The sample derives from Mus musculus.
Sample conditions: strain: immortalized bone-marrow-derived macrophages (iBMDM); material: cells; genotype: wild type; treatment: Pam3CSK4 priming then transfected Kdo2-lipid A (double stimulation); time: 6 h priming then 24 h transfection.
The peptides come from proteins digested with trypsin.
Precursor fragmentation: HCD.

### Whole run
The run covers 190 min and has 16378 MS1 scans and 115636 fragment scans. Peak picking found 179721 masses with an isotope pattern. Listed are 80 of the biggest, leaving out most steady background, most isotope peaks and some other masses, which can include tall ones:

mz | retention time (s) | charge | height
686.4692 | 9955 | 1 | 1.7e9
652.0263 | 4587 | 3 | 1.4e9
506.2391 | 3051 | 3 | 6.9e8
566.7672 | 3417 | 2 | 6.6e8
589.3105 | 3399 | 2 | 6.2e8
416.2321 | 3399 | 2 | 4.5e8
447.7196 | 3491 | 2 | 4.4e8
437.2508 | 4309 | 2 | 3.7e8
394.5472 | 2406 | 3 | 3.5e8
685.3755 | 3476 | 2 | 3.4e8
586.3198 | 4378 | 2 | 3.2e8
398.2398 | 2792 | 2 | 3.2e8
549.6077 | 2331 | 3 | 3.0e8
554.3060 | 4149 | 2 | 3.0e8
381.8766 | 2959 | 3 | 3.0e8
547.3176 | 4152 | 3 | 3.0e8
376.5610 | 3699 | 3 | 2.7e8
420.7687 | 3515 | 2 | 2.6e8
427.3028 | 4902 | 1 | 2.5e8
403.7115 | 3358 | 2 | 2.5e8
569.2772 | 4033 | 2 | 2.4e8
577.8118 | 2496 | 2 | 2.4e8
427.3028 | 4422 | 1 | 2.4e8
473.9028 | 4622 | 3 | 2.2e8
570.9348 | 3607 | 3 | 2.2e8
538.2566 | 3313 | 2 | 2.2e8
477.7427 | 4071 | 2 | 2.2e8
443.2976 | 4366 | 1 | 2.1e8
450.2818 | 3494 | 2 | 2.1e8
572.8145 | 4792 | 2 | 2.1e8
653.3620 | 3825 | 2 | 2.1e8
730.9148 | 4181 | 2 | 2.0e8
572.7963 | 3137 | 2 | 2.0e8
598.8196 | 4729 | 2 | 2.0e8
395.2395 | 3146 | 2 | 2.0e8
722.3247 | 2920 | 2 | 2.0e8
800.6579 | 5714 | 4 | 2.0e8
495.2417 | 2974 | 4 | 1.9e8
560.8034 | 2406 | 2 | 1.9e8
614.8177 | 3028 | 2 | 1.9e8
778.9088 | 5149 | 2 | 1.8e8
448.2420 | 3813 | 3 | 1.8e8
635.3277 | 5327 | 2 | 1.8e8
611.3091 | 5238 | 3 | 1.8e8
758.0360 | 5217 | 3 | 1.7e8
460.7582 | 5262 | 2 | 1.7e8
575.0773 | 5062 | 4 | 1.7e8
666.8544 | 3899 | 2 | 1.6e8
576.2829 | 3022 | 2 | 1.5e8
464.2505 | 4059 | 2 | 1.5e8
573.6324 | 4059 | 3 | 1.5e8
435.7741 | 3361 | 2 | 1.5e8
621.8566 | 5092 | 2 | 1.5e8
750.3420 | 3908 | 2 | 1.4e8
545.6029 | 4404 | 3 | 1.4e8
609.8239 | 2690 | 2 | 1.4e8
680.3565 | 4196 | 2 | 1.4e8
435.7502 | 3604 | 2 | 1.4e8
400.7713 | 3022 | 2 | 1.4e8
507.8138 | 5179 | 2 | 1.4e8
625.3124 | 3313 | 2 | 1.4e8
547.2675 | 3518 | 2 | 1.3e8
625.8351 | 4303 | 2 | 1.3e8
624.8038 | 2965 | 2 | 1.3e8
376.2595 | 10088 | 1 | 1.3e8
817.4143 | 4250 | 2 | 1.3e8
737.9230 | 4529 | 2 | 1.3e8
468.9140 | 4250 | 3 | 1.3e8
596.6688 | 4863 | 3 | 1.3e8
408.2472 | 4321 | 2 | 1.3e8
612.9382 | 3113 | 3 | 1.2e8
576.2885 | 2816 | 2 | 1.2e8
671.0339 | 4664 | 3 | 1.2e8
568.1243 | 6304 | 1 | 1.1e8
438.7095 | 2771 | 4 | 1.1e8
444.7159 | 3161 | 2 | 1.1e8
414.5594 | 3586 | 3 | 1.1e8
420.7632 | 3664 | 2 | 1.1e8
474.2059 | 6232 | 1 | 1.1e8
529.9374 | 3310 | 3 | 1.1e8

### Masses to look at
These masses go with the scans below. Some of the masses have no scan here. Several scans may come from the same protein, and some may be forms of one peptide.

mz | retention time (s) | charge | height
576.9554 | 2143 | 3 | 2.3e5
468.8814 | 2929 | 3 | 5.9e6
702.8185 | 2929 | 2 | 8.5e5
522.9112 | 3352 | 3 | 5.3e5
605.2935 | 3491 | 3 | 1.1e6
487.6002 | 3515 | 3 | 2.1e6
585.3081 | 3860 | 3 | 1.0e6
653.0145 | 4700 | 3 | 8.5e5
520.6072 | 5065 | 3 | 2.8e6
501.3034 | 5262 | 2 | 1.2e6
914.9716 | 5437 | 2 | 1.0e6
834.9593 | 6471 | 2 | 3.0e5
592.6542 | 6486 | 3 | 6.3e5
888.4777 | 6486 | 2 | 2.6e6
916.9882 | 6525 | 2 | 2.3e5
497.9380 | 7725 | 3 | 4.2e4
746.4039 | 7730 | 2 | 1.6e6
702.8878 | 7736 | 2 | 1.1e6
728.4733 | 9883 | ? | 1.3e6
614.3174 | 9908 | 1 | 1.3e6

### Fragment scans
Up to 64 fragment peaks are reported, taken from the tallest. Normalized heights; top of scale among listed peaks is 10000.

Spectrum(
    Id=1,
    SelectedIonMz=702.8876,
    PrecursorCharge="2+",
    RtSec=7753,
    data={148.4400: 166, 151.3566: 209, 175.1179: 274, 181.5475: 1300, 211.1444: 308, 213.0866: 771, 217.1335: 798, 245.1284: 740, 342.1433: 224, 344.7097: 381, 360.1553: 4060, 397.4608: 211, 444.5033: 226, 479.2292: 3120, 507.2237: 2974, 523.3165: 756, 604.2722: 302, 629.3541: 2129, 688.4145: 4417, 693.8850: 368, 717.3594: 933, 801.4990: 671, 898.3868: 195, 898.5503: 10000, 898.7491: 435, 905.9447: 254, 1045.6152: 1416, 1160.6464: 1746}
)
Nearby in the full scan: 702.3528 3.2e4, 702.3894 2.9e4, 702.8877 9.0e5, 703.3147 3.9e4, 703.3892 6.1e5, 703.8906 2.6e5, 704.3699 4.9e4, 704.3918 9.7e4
Assigned peaks:
175.1179 y1 +R
688.4145 y6
344.7097 y6 2+
801.4990 y7 +I
898.5503 y8 +P
1045.6152 y9 +F
523.3165 y9 2+
1160.6464 y10 +D
629.3541 y11 2+ +P
245.1284 b2 +FP
360.1553 b3 +D
507.2237 b4 +F
604.2722 b5 +P
717.3594 b6 +I
342.1433 b3-H2O
217.1335 a2
479.2292 a4
693.8850 p-H2O 2+
211.1444 internal PI
213.0866 internal PD
Proposed peptide: FPDFPIPGVLFR - 99%
Protein: Adenine phosphoribosyltransferase (Aprt, P08030)

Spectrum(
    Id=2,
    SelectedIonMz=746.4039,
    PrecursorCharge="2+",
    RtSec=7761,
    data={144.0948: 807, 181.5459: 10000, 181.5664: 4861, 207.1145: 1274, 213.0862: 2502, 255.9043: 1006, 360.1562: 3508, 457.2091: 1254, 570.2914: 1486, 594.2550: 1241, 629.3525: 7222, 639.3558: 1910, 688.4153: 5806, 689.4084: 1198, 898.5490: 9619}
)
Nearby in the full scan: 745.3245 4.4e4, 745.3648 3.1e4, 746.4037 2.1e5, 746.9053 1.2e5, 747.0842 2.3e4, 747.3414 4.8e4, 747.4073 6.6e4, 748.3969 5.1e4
Against scan 1, this peptide measures about 87.03 Da heavier. The peaks in common include that scan's y6, y8 and y11 2+. Moved by the same mass: that scan's b4 to 594.2550 (b5 here).
Assigned peaks:
688.4153 y6
898.5490 y8 +PI
629.3525 y11 2+ +PDF
594.2550 b5
207.1145 a2
213.0862 internal PD
360.1562 internal FPD
457.2091 internal PDFP
570.2914 internal PDFPI
Proposed peptide: SFPDFPIPGVLFR - 90%
Protein: Adenine phosphoribosyltransferase (Aprt, P08030)

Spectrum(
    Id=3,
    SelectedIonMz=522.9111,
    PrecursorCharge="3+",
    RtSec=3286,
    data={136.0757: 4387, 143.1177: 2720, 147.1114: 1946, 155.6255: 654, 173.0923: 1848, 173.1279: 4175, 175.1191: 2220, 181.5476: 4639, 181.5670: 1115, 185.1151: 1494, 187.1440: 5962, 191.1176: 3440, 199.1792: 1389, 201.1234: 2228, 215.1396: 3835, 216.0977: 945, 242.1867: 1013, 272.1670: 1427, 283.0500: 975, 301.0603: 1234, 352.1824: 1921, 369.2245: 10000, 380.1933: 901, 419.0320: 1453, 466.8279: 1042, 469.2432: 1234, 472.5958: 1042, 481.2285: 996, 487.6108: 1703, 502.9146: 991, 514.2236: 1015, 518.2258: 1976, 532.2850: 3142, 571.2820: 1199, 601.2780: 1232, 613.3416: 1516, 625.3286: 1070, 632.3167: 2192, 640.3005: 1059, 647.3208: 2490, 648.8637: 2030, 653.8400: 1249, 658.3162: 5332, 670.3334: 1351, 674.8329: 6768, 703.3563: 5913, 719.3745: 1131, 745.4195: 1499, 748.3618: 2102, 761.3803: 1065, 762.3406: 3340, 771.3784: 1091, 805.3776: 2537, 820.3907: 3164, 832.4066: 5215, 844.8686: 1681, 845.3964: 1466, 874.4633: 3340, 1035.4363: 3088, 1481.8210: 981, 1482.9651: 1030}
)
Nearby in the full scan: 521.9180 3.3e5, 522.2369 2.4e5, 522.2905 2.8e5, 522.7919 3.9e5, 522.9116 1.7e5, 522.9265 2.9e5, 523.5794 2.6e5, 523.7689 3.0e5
Assigned peaks:
175.1191 y1 +R
272.1670 y2 +P
369.2245 y3 +P
185.1151 y3 2+
532.2850 y4 +Y
647.3208 y5 +D
762.3406 y6 +D
571.2820 b5
658.3162 b6 +S
805.3776 b7 +F
1035.4363 b9 +DD
518.2258 b9 2+
640.3005 b6-H2O
136.0757 immonium Y
Proposed peptide: RPTTDSFDDYPPR - 99%
Protein: Eukaryotic translation initiation factor 4B (Eif4b, Q8BGD9)

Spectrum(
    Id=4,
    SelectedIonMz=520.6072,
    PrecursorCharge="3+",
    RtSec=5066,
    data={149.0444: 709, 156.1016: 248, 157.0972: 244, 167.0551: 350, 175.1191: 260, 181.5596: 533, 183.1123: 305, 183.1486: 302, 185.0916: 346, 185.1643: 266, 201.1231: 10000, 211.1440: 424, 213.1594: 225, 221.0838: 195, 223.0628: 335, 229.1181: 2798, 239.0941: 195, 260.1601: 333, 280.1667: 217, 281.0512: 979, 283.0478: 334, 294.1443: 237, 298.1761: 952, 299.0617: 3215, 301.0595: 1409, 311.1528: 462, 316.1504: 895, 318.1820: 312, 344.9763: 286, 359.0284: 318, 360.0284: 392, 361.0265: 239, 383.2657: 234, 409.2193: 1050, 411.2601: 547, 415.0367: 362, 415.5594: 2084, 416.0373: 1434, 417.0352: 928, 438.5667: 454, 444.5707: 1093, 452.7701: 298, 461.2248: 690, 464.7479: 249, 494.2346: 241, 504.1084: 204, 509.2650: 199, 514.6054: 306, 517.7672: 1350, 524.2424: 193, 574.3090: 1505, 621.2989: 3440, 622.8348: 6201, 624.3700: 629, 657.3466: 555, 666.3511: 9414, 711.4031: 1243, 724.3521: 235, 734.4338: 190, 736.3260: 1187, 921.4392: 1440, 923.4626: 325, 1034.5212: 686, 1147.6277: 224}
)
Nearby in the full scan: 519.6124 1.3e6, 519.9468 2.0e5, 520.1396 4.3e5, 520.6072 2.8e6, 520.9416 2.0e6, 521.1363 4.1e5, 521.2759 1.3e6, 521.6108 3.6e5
Assigned peaks:
175.1191 y1 +R
409.2193 y3 +SF
524.2424 y4 +D
621.2989 y5 +P
311.1528 y5 2+
736.3260 y6 +D
921.4392 y7 +K(cam)
461.2248 y7 2+
1034.5212 y8 +L
517.7672 y8 2+
574.3090 y9 2+ +L
622.8348 y10 2+ +P
415.5594 y10 3+
666.3511 y11 2+ +S
444.5707 y11 3+
229.1181 b2 +DI
316.1504 b3 +S
657.3466 y11-H2O 2+
201.1231 a2
514.6054 p-H2O 3+
157.0972 internal SP-CO
183.1486 internal PL-CO
185.0916 internal SP
211.1440 internal PL
280.1667 internal ISP-H2O
298.1761 internal ISP
411.2601 internal ISPL
624.3700 internal PLLK(cam)D
Proposed peptide: DISPLLK(cam)DPDSFR - 90%
Protein: Adenine phosphoribosyltransferase (Aprt, P08030)

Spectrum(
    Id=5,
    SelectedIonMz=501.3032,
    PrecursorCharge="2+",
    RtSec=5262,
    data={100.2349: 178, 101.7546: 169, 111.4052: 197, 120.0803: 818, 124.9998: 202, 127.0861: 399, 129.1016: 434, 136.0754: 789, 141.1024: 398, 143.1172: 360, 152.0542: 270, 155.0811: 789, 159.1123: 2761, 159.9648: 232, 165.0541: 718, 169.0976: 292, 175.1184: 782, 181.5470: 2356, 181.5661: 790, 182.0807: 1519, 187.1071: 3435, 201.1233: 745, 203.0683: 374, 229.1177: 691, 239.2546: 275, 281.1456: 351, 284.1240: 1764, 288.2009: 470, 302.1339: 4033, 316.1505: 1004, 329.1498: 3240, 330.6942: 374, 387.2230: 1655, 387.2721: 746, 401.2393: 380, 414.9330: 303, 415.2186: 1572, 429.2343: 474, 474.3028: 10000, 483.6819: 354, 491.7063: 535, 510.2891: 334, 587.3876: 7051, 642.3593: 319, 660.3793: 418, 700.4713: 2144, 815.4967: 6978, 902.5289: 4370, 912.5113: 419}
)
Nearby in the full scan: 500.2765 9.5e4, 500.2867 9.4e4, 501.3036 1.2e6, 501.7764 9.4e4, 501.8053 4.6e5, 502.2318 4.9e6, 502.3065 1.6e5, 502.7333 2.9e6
Assigned peaks:
175.1184 y1 +R
288.2009 y2 +L
387.2721 y3 +V
474.3028 y4 +S
587.3876 y5 +I
700.4713 y6 +L
815.4967 y7 +D
902.5289 y8 +S
187.1071 b2 +VS
302.1339 b3 +D
415.2186 b4 +L
169.0976 b2-H2O
284.1240 b3-H2O
510.2891 b5-H2O
159.1123 a2
387.2230 a4
201.1233 internal IS
229.1177 internal DL
316.1505 internal SDL
429.2343 internal SDLI
Proposed peptide: VSDLISVLR - 99%
Protein: Probable ATP-dependent RNA helicase DDX5 (Ddx5, Q61656)

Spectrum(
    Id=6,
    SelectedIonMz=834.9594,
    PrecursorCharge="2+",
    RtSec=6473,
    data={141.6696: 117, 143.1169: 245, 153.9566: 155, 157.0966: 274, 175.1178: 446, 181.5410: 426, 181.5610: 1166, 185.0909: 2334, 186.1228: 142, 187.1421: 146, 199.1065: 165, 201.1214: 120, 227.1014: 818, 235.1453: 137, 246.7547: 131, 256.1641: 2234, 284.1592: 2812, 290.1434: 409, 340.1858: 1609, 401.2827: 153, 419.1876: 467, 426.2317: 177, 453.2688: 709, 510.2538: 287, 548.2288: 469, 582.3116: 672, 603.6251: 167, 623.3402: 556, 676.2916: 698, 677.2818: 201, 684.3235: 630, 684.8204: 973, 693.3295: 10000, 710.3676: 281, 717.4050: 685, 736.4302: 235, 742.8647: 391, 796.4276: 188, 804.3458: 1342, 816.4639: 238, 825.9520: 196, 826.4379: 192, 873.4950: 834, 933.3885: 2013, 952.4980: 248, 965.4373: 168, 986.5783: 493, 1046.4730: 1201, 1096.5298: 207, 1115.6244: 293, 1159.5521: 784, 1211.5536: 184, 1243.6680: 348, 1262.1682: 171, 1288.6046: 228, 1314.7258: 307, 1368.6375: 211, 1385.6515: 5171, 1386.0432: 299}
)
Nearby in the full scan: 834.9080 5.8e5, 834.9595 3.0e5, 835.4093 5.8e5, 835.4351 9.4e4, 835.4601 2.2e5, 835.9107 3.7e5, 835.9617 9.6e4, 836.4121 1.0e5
Assigned peaks:
175.1178 y1 +R
401.2827 y3 +LI
717.4050 y6 +GC(cam)V
816.4639 y7 +V
873.4950 y8 +G
986.5783 y9 +L
1115.6244 y10 +E
1243.6680 y11 +Q
1314.7258 y12 +A
426.2317 b5
796.4276 b8 +QEL
952.4980 b10 +GV
825.9520 p-H2O 2+
826.4379 p-NH3 2+
Proposed peptide: GPSLAQELGVGC(cam)VLIR - 90%
Protein: Adenine phosphoribosyltransferase (Aprt, P08030)

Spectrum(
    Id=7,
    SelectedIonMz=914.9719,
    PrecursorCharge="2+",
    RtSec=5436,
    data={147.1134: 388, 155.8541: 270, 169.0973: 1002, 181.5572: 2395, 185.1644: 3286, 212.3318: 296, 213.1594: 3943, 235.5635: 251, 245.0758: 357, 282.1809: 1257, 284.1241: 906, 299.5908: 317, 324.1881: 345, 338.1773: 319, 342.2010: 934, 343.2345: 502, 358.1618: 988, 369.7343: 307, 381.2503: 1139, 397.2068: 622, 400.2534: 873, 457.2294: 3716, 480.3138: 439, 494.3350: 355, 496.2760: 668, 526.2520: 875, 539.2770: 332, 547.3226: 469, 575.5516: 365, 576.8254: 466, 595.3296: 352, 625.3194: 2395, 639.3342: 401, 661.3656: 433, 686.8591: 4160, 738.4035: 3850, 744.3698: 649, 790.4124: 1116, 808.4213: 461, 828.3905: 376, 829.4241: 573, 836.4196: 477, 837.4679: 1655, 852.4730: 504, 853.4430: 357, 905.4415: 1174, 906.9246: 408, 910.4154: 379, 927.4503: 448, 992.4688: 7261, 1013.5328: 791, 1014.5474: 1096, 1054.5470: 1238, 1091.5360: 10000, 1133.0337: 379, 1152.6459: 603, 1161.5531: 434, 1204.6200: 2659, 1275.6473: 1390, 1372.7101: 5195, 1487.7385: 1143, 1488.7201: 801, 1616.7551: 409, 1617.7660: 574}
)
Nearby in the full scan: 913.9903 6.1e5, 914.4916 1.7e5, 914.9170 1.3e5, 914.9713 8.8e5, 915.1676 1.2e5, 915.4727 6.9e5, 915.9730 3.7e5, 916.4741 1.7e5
Assigned peaks:
147.1134 y1 +K
343.2345 y3 +PV
400.2534 y4 +G
547.3226 y5 +F
661.3656 y6 +N
790.4124 y7 +E
905.4415 y8 +D
992.4688 y9 +S
1091.5360 y10 +V
1204.6200 y11 +I
1275.6473 y12 +A
1372.7101 y13 +P
686.8591 y13 2+
1487.7385 y14 +D
744.3698 y14 2+
213.1594 b2 +VL
342.2010 b3 +E
457.2294 b4 +D
625.3194 b6 +PA
738.4035 b7 +I
837.4679 b8 +V
324.1881 b3-H2O
185.1644 a2
169.0973 internal PA
245.0758 internal ED
282.1809 internal PAI
284.1241 internal DPA
358.1618 internal LED
381.2503 internal PAIV
397.2068 internal DPAI
Proposed peptide: VLEDPAIVSDENFGPVK - 99%
Protein: NAD kinase (Nadk, P58058)

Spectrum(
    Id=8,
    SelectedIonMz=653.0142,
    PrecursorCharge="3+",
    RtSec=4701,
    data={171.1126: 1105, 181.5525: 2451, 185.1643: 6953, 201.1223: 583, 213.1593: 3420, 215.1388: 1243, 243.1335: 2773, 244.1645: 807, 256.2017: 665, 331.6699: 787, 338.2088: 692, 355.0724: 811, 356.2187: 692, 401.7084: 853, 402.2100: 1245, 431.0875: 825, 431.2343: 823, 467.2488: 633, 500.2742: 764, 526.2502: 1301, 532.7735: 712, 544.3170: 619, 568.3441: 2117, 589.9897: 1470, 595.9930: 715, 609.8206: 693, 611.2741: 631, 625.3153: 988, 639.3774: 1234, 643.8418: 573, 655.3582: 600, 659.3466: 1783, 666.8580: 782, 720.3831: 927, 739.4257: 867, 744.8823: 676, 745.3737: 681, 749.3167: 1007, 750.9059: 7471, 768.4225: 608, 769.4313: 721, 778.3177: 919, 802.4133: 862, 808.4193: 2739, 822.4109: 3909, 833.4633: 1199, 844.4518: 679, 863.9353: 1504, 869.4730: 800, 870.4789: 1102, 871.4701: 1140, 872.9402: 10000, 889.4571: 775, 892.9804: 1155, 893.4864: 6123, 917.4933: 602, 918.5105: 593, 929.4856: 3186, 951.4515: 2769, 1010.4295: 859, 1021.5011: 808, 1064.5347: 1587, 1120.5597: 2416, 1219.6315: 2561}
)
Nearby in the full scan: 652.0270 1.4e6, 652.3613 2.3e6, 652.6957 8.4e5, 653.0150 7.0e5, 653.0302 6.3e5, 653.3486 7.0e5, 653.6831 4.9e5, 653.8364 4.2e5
Relative to scan 7, the neutral mass is about 128.09 Da heavier. The peaks in common include scan 7's b2 and b6. Shifted by that mass, divided by the ion's charge: that scan's y7 to 918.5105 (y8 here), y9 to 1120.5597 (y10 here), y10 to 1219.6315 (y11 here), y13 2+ to 750.9059 (y14 2+ here), y14 2+ to 808.4193 (y15 2+ here).
Assigned peaks:
338.2088 y6 2+
918.5105 y8 +EN
1120.5597 y10 +SD
1219.6315 y11 +V
666.8580 y12 2+ +I
750.9059 y14 2+ +PA
808.4193 y15 2+ +D
872.9402 y16 2+ +E
929.4856 y17 2+ +L
213.1593 b2 +VL
625.3153 b6
863.9353 y16-H2O 2+
720.3831 b7-H2O
185.1643 a2
215.1388 internal LE-CO
243.1335 internal LE
Proposed peptide: VLEDPAIVSDENFGPVKK - 99%
Protein: NAD kinase (Nadk, P58058)

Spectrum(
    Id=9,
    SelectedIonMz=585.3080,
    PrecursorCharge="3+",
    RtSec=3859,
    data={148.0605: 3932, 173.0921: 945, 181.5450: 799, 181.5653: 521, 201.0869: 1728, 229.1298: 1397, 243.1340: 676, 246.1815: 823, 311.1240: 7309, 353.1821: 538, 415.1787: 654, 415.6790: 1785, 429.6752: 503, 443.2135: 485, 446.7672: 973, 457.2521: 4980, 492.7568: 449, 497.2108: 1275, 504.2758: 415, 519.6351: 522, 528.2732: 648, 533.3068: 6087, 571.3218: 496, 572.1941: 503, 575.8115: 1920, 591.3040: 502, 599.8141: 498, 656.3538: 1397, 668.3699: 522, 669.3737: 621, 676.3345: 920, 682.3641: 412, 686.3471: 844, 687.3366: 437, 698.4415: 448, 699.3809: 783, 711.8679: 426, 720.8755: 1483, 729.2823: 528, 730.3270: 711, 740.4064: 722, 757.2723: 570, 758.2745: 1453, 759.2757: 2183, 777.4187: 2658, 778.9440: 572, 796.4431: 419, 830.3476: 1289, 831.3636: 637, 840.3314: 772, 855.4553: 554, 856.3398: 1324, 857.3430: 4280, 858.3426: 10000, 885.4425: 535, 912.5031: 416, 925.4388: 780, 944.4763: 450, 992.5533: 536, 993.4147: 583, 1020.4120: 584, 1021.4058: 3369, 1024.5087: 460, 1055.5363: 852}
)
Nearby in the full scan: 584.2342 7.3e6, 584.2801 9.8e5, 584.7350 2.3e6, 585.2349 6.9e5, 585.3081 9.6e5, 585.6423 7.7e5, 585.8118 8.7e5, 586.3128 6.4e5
Assigned peaks:
457.2521 y4
229.1298 y4 2+
699.3809 y6 +LE
885.4425 y8 +DA
599.8141 y10 2+ +QK(cam)
656.3538 y11 2+ +I
720.8755 y12 2+ +E
777.4187 y13 2+ +L
201.0869 b2 +AE
443.2135 b4 +LE
492.7568 b8 2+
1055.5363 b9 +A
528.2732 b9 2+
591.3040 y10-NH3 2+
711.8679 y12-H2O 2+
575.8115 b10-H2O 2+
173.0921 a2
Proposed peptide: AELEIQK(cam)DALEPGQR - 70%; alternatively other - 30%
Protein: Adenine phosphoribosyltransferase (Aprt, P08030), if the peptide is right

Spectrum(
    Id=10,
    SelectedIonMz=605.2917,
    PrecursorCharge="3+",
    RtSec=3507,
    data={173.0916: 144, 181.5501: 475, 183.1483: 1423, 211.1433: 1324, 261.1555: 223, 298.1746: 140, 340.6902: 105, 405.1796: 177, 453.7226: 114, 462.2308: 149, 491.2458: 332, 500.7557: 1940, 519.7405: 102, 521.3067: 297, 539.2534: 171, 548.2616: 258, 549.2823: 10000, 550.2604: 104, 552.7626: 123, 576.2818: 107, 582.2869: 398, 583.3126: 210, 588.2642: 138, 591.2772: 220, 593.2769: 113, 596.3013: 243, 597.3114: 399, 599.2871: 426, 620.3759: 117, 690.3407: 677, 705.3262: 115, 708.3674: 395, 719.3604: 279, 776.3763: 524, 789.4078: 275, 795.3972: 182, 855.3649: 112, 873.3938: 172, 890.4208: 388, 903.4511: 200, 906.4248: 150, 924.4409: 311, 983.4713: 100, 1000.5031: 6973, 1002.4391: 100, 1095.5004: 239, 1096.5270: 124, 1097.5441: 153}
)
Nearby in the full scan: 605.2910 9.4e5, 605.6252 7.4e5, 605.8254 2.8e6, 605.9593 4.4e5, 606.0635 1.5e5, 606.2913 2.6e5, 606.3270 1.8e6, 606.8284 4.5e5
Assigned peaks:
261.1555 y3 +GGK
491.2458 y5 +TE
719.3604 y7 +LD
776.3763 y8 +G
890.4208 y9 +N
173.0916 b2 +TA
708.3674 b7
795.3972 b8 +S
924.4409 b9 +E
519.7405 b10 2+ +N
1095.5004 b11 +G
548.2616 b11 2+
588.2642 y6-H2O
873.3938 y9-NH3
1002.4391 y10-NH3
906.4248 b9-H2O
453.7226 b9-H2O 2+
539.2534 b11-H2O 2+
599.2871 p-H2O 3+
Proposed peptide: TAIHN(deam)GLSENGLDTEGGK - 80%; alternatively other - 20%
Protein: NAD kinase (Nadk, P58058), if the peptide is right

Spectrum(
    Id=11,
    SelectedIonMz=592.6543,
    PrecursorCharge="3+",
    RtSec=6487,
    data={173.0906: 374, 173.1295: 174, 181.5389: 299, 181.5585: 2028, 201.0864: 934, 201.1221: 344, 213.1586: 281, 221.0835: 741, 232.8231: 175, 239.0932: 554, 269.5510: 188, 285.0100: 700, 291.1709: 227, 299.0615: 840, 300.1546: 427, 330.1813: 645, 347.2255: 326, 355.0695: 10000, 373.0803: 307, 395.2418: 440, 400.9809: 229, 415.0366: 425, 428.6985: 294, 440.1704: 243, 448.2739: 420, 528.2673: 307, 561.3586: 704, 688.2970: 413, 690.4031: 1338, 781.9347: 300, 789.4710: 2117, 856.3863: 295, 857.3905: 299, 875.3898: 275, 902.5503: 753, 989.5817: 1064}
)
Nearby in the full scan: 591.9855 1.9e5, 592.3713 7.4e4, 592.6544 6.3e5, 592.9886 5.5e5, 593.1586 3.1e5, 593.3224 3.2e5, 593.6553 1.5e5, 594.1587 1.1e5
Assigned peaks:
347.2255 y3 +SLK
448.2739 y4 +T
561.3586 y5 +L
690.4031 y6 +E
789.4710 y7 +V
395.2418 y7 2+
902.5503 y8 +L
989.5817 y9 +S
201.0864 b2 +AE
300.1546 b3 +V
528.2673 b5 +VE
688.2970 b6 +C(cam)
856.3863 b8-H2O
173.0906 a2
857.3905 b8-H2O M+1
Proposed peptide: AEVVEC(cam)VSLVELTSLK - 99%
Protein: Adenine phosphoribosyltransferase (Aprt, P08030)

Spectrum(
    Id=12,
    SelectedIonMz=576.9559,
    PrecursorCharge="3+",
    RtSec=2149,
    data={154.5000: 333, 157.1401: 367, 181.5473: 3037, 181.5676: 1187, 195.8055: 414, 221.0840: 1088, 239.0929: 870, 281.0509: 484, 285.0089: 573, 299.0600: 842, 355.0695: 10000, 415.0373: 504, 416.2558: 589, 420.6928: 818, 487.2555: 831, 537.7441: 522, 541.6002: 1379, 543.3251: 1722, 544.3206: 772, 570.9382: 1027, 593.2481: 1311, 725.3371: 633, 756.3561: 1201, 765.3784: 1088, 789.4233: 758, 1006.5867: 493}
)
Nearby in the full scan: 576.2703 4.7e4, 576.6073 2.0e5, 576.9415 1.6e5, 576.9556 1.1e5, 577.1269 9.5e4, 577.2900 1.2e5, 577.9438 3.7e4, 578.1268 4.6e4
Assigned peaks:
416.2558 y3 +IQR
544.3206 y4 +Q
789.4233 y7 +GST
487.2555 y9 2+ +PS
765.3784 y14 2+
756.3561 b7
Proposed peptide: AQDKPESPSGSTQIQR - 90%
Protein: Unconventional myosin-IXb (Myo9b, Q9QY06)

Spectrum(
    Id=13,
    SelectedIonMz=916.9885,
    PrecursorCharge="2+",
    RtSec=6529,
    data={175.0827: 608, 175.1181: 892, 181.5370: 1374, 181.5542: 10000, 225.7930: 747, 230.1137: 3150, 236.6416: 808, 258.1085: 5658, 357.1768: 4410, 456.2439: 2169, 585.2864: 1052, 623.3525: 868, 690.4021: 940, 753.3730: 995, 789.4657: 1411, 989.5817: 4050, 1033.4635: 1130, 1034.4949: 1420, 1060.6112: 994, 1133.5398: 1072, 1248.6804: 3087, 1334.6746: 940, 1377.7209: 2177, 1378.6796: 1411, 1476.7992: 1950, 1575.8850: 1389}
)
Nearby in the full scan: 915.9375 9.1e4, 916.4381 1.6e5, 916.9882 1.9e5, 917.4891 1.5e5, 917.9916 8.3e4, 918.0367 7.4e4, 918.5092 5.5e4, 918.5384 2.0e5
Assigned peaks:
690.4021 y6
789.4657 y7 +V
989.5817 y9 +SL
1248.6804 y11 +C(cam)V
1377.7209 y12 +E
1476.7992 y13 +V
1575.8850 y14 +V
258.1085 b2 +(cam)-AE
357.1768 b3 +V
456.2439 b4 +V
585.2864 b5 +E
230.1137 a2
Proposed peptide: (cam)-AEVVEC(cam)VSLVELTSLK - 35%; alternatively AE(cam)VVEC(cam)VSLVELTSLK - 5%; alternatively other - 60%
Positional isomers that this scan does not fully resolve.
Protein: Adenine phosphoribosyltransferase (Aprt, P08030), if the peptide is right

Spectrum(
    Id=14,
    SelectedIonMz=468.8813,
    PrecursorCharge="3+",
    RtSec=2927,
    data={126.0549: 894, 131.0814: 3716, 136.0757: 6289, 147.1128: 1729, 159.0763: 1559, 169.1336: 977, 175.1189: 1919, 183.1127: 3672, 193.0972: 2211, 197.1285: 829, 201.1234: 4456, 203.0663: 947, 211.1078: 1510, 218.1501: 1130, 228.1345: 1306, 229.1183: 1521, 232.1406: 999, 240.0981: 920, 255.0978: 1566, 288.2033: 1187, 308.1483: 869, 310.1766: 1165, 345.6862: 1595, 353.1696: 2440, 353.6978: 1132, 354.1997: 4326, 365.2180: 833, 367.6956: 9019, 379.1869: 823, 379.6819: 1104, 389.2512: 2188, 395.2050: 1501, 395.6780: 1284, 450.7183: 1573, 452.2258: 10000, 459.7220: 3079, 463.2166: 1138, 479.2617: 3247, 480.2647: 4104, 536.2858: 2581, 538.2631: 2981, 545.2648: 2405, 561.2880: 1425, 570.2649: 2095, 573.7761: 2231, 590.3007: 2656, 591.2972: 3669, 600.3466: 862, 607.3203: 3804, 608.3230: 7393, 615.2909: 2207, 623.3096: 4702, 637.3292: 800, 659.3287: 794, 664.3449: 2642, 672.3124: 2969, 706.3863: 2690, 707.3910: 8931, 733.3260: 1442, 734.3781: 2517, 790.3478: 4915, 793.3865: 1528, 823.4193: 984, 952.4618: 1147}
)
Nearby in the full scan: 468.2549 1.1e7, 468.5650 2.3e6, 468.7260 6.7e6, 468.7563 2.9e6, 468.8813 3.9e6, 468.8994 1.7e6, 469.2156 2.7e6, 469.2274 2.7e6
Assigned peaks:
175.1189 y1 +R
232.1406 y2 +G
395.2050 y3 +Y
452.2258 y4 +G
615.2909 y5 +Y
308.1483 y5 2+
672.3124 y6 +G
203.0663 b2 +DS
570.2649 b6
733.3260 b7 +Y
790.3478 b8 +G
395.6780 b8 2+
136.0757 immonium Y
Proposed peptide: DSRPGGYGYGYGR - 99%
Protein: RNA-binding protein 3 (Rbm3, O89086)

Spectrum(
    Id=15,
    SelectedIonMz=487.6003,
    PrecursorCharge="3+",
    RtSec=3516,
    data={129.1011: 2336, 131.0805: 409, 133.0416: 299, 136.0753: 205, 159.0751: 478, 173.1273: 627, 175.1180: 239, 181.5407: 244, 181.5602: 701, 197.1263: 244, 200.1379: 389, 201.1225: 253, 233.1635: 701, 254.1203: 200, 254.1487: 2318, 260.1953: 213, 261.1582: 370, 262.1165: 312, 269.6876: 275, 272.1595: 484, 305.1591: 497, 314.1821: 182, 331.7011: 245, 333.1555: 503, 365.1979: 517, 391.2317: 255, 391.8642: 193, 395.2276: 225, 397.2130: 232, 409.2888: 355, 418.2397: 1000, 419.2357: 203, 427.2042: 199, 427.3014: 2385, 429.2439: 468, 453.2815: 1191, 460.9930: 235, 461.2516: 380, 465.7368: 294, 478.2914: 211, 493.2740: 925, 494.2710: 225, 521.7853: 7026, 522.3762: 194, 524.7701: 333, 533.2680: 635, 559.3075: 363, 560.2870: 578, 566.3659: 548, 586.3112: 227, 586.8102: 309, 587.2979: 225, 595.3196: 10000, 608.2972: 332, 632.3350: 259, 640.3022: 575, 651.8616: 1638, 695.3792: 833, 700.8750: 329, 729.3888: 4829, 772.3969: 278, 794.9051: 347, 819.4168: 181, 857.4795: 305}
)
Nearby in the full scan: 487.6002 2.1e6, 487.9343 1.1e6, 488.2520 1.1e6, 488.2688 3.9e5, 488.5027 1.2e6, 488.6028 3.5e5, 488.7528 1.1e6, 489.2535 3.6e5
Assigned peaks:
175.1180 y1 +R
418.2397 y4 +TAA
632.3350 y6 +VD
729.3888 y7 +P
365.1979 y7 2+
857.4795 y8 +K
429.2439 y8 2+
493.2740 y10 2+ +GA
521.7853 y11 2+ +G
595.3196 y12 2+ +F
397.2130 y12 3+
651.8616 y13 2+ +I
695.3792 y14 2+ +S
159.0751 b2 +AS
272.1595 b3 +I
533.2680 b6 +FGG
586.3112 y12-H2O 2+
586.8102 y12-NH3 2+
254.1487 b3-H2O
131.0805 a2
173.1273 internal SI-CO
197.1263 internal PV
200.1379 internal AK
201.1225 internal SI
233.1635 internal IF-CO
261.1582 internal IF
262.1165 internal FGG
314.1821 internal GGAK
333.1555 internal FGGA
Proposed peptide: ASIFGGAKPVDTAAR - 99%
Protein: Eukaryotic translation initiation factor 4B (Eif4b, Q8BGD9)

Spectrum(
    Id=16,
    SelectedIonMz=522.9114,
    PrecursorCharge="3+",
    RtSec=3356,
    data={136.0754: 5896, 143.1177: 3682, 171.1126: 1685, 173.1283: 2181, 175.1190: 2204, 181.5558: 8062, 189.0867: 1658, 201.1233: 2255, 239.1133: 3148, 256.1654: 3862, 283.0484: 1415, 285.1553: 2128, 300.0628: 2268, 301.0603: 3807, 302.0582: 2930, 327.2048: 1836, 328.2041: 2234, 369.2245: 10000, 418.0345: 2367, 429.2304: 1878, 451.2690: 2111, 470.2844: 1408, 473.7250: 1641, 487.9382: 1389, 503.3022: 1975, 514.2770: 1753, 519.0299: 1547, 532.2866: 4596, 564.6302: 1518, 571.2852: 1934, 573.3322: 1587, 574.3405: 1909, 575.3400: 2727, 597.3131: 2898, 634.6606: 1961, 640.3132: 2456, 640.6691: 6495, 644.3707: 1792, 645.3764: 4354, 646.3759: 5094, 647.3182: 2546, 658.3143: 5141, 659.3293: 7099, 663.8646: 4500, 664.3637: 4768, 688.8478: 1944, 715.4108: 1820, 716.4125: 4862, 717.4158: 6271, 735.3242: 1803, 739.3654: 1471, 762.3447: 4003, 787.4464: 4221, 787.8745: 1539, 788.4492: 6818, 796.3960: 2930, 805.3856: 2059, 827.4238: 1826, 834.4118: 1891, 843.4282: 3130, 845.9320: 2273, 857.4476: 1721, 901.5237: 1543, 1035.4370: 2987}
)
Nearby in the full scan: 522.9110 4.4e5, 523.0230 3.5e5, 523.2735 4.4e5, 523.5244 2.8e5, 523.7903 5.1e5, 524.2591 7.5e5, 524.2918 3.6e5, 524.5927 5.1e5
The same precursor as scan 3. The peaks in common include scan 3's b6, b7, b9, y1, y3, y4, y5 and y6.
Assigned peaks:
175.1190 y1 +R
369.2245 y3 +PP
532.2866 y4 +Y
647.3182 y5 +D
762.3447 y6 +D
571.2852 b5
658.3143 b6 +S
805.3856 b7 +F
1035.4370 b9 +DD
514.2770 y4-H2O
640.3132 b6-H2O
136.0754 immonium Y
Proposed peptide: RPTTDSFDDYPPR - 99%
Protein: Eukaryotic translation initiation factor 4B (Eif4b, Q8BGD9)

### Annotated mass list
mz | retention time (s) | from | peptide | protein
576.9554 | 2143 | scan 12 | AQDKPESPSGSTQIQR | Myo9b
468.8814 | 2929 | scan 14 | DSRPGGYGYGYGR | Rbm3
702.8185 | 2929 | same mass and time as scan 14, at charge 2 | DSRPGGYGYGYGR | Rbm3
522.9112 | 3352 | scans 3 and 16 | RPTTDSFDDYPPR | Eif4b
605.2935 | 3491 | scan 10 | TAIHN(deam)GLSENGLDTEGGK (uncertain) | Nadk, if the peptide is right
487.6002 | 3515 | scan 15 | ASIFGGAKPVDTAAR | Eif4b
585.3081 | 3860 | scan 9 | AELEIQK(cam)DALEPGQR (uncertain) | Aprt, if the peptide is right
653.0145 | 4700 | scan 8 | VLEDPAIVSDENFGPVKK | Nadk
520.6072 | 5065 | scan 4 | DISPLLK(cam)DPDSFR | Aprt
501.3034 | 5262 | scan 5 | VSDLISVLR | Ddx5
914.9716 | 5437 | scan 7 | VLEDPAIVSDENFGPVK | Nadk
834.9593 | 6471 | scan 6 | GPSLAQELGVGC(cam)VLIR | Aprt
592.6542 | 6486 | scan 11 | AEVVEC(cam)VSLVELTSLK | Aprt
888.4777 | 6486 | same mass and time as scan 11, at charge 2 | AEVVEC(cam)VSLVELTSLK | Aprt
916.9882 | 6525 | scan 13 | (cam)-AEVVEC(cam)VSLVELTSLK (only a guess) | Aprt, if the peptide is right
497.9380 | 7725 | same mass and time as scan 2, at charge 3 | SFPDFPIPGVLFR | Aprt
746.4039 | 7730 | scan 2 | SFPDFPIPGVLFR | Aprt
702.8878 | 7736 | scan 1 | FPDFPIPGVLFR | Aprt
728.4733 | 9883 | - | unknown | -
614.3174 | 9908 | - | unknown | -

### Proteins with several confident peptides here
- Scans 1, 2, 4, 6 and 11: 5 peptides of Adenine phosphoribosyltransferase (Aprt, P08030). These scans cover residues 15-40, 72-87 and 148-163 of its 180 residues. Scans 9 and 13 may belong here too.
- Scans 3, 15 and 16: 2 peptides of Eukaryotic translation initiation factor 4B (Eif4b, Q8BGD9). These scans cover residues 202-214 and 358-372 of its 611 residues.
- Scans 7 and 8: 2 peptides of NAD kinase (Nadk, P58058). These scans cover residues 143-160 of its 439 residues. Scan 10 may belong here too.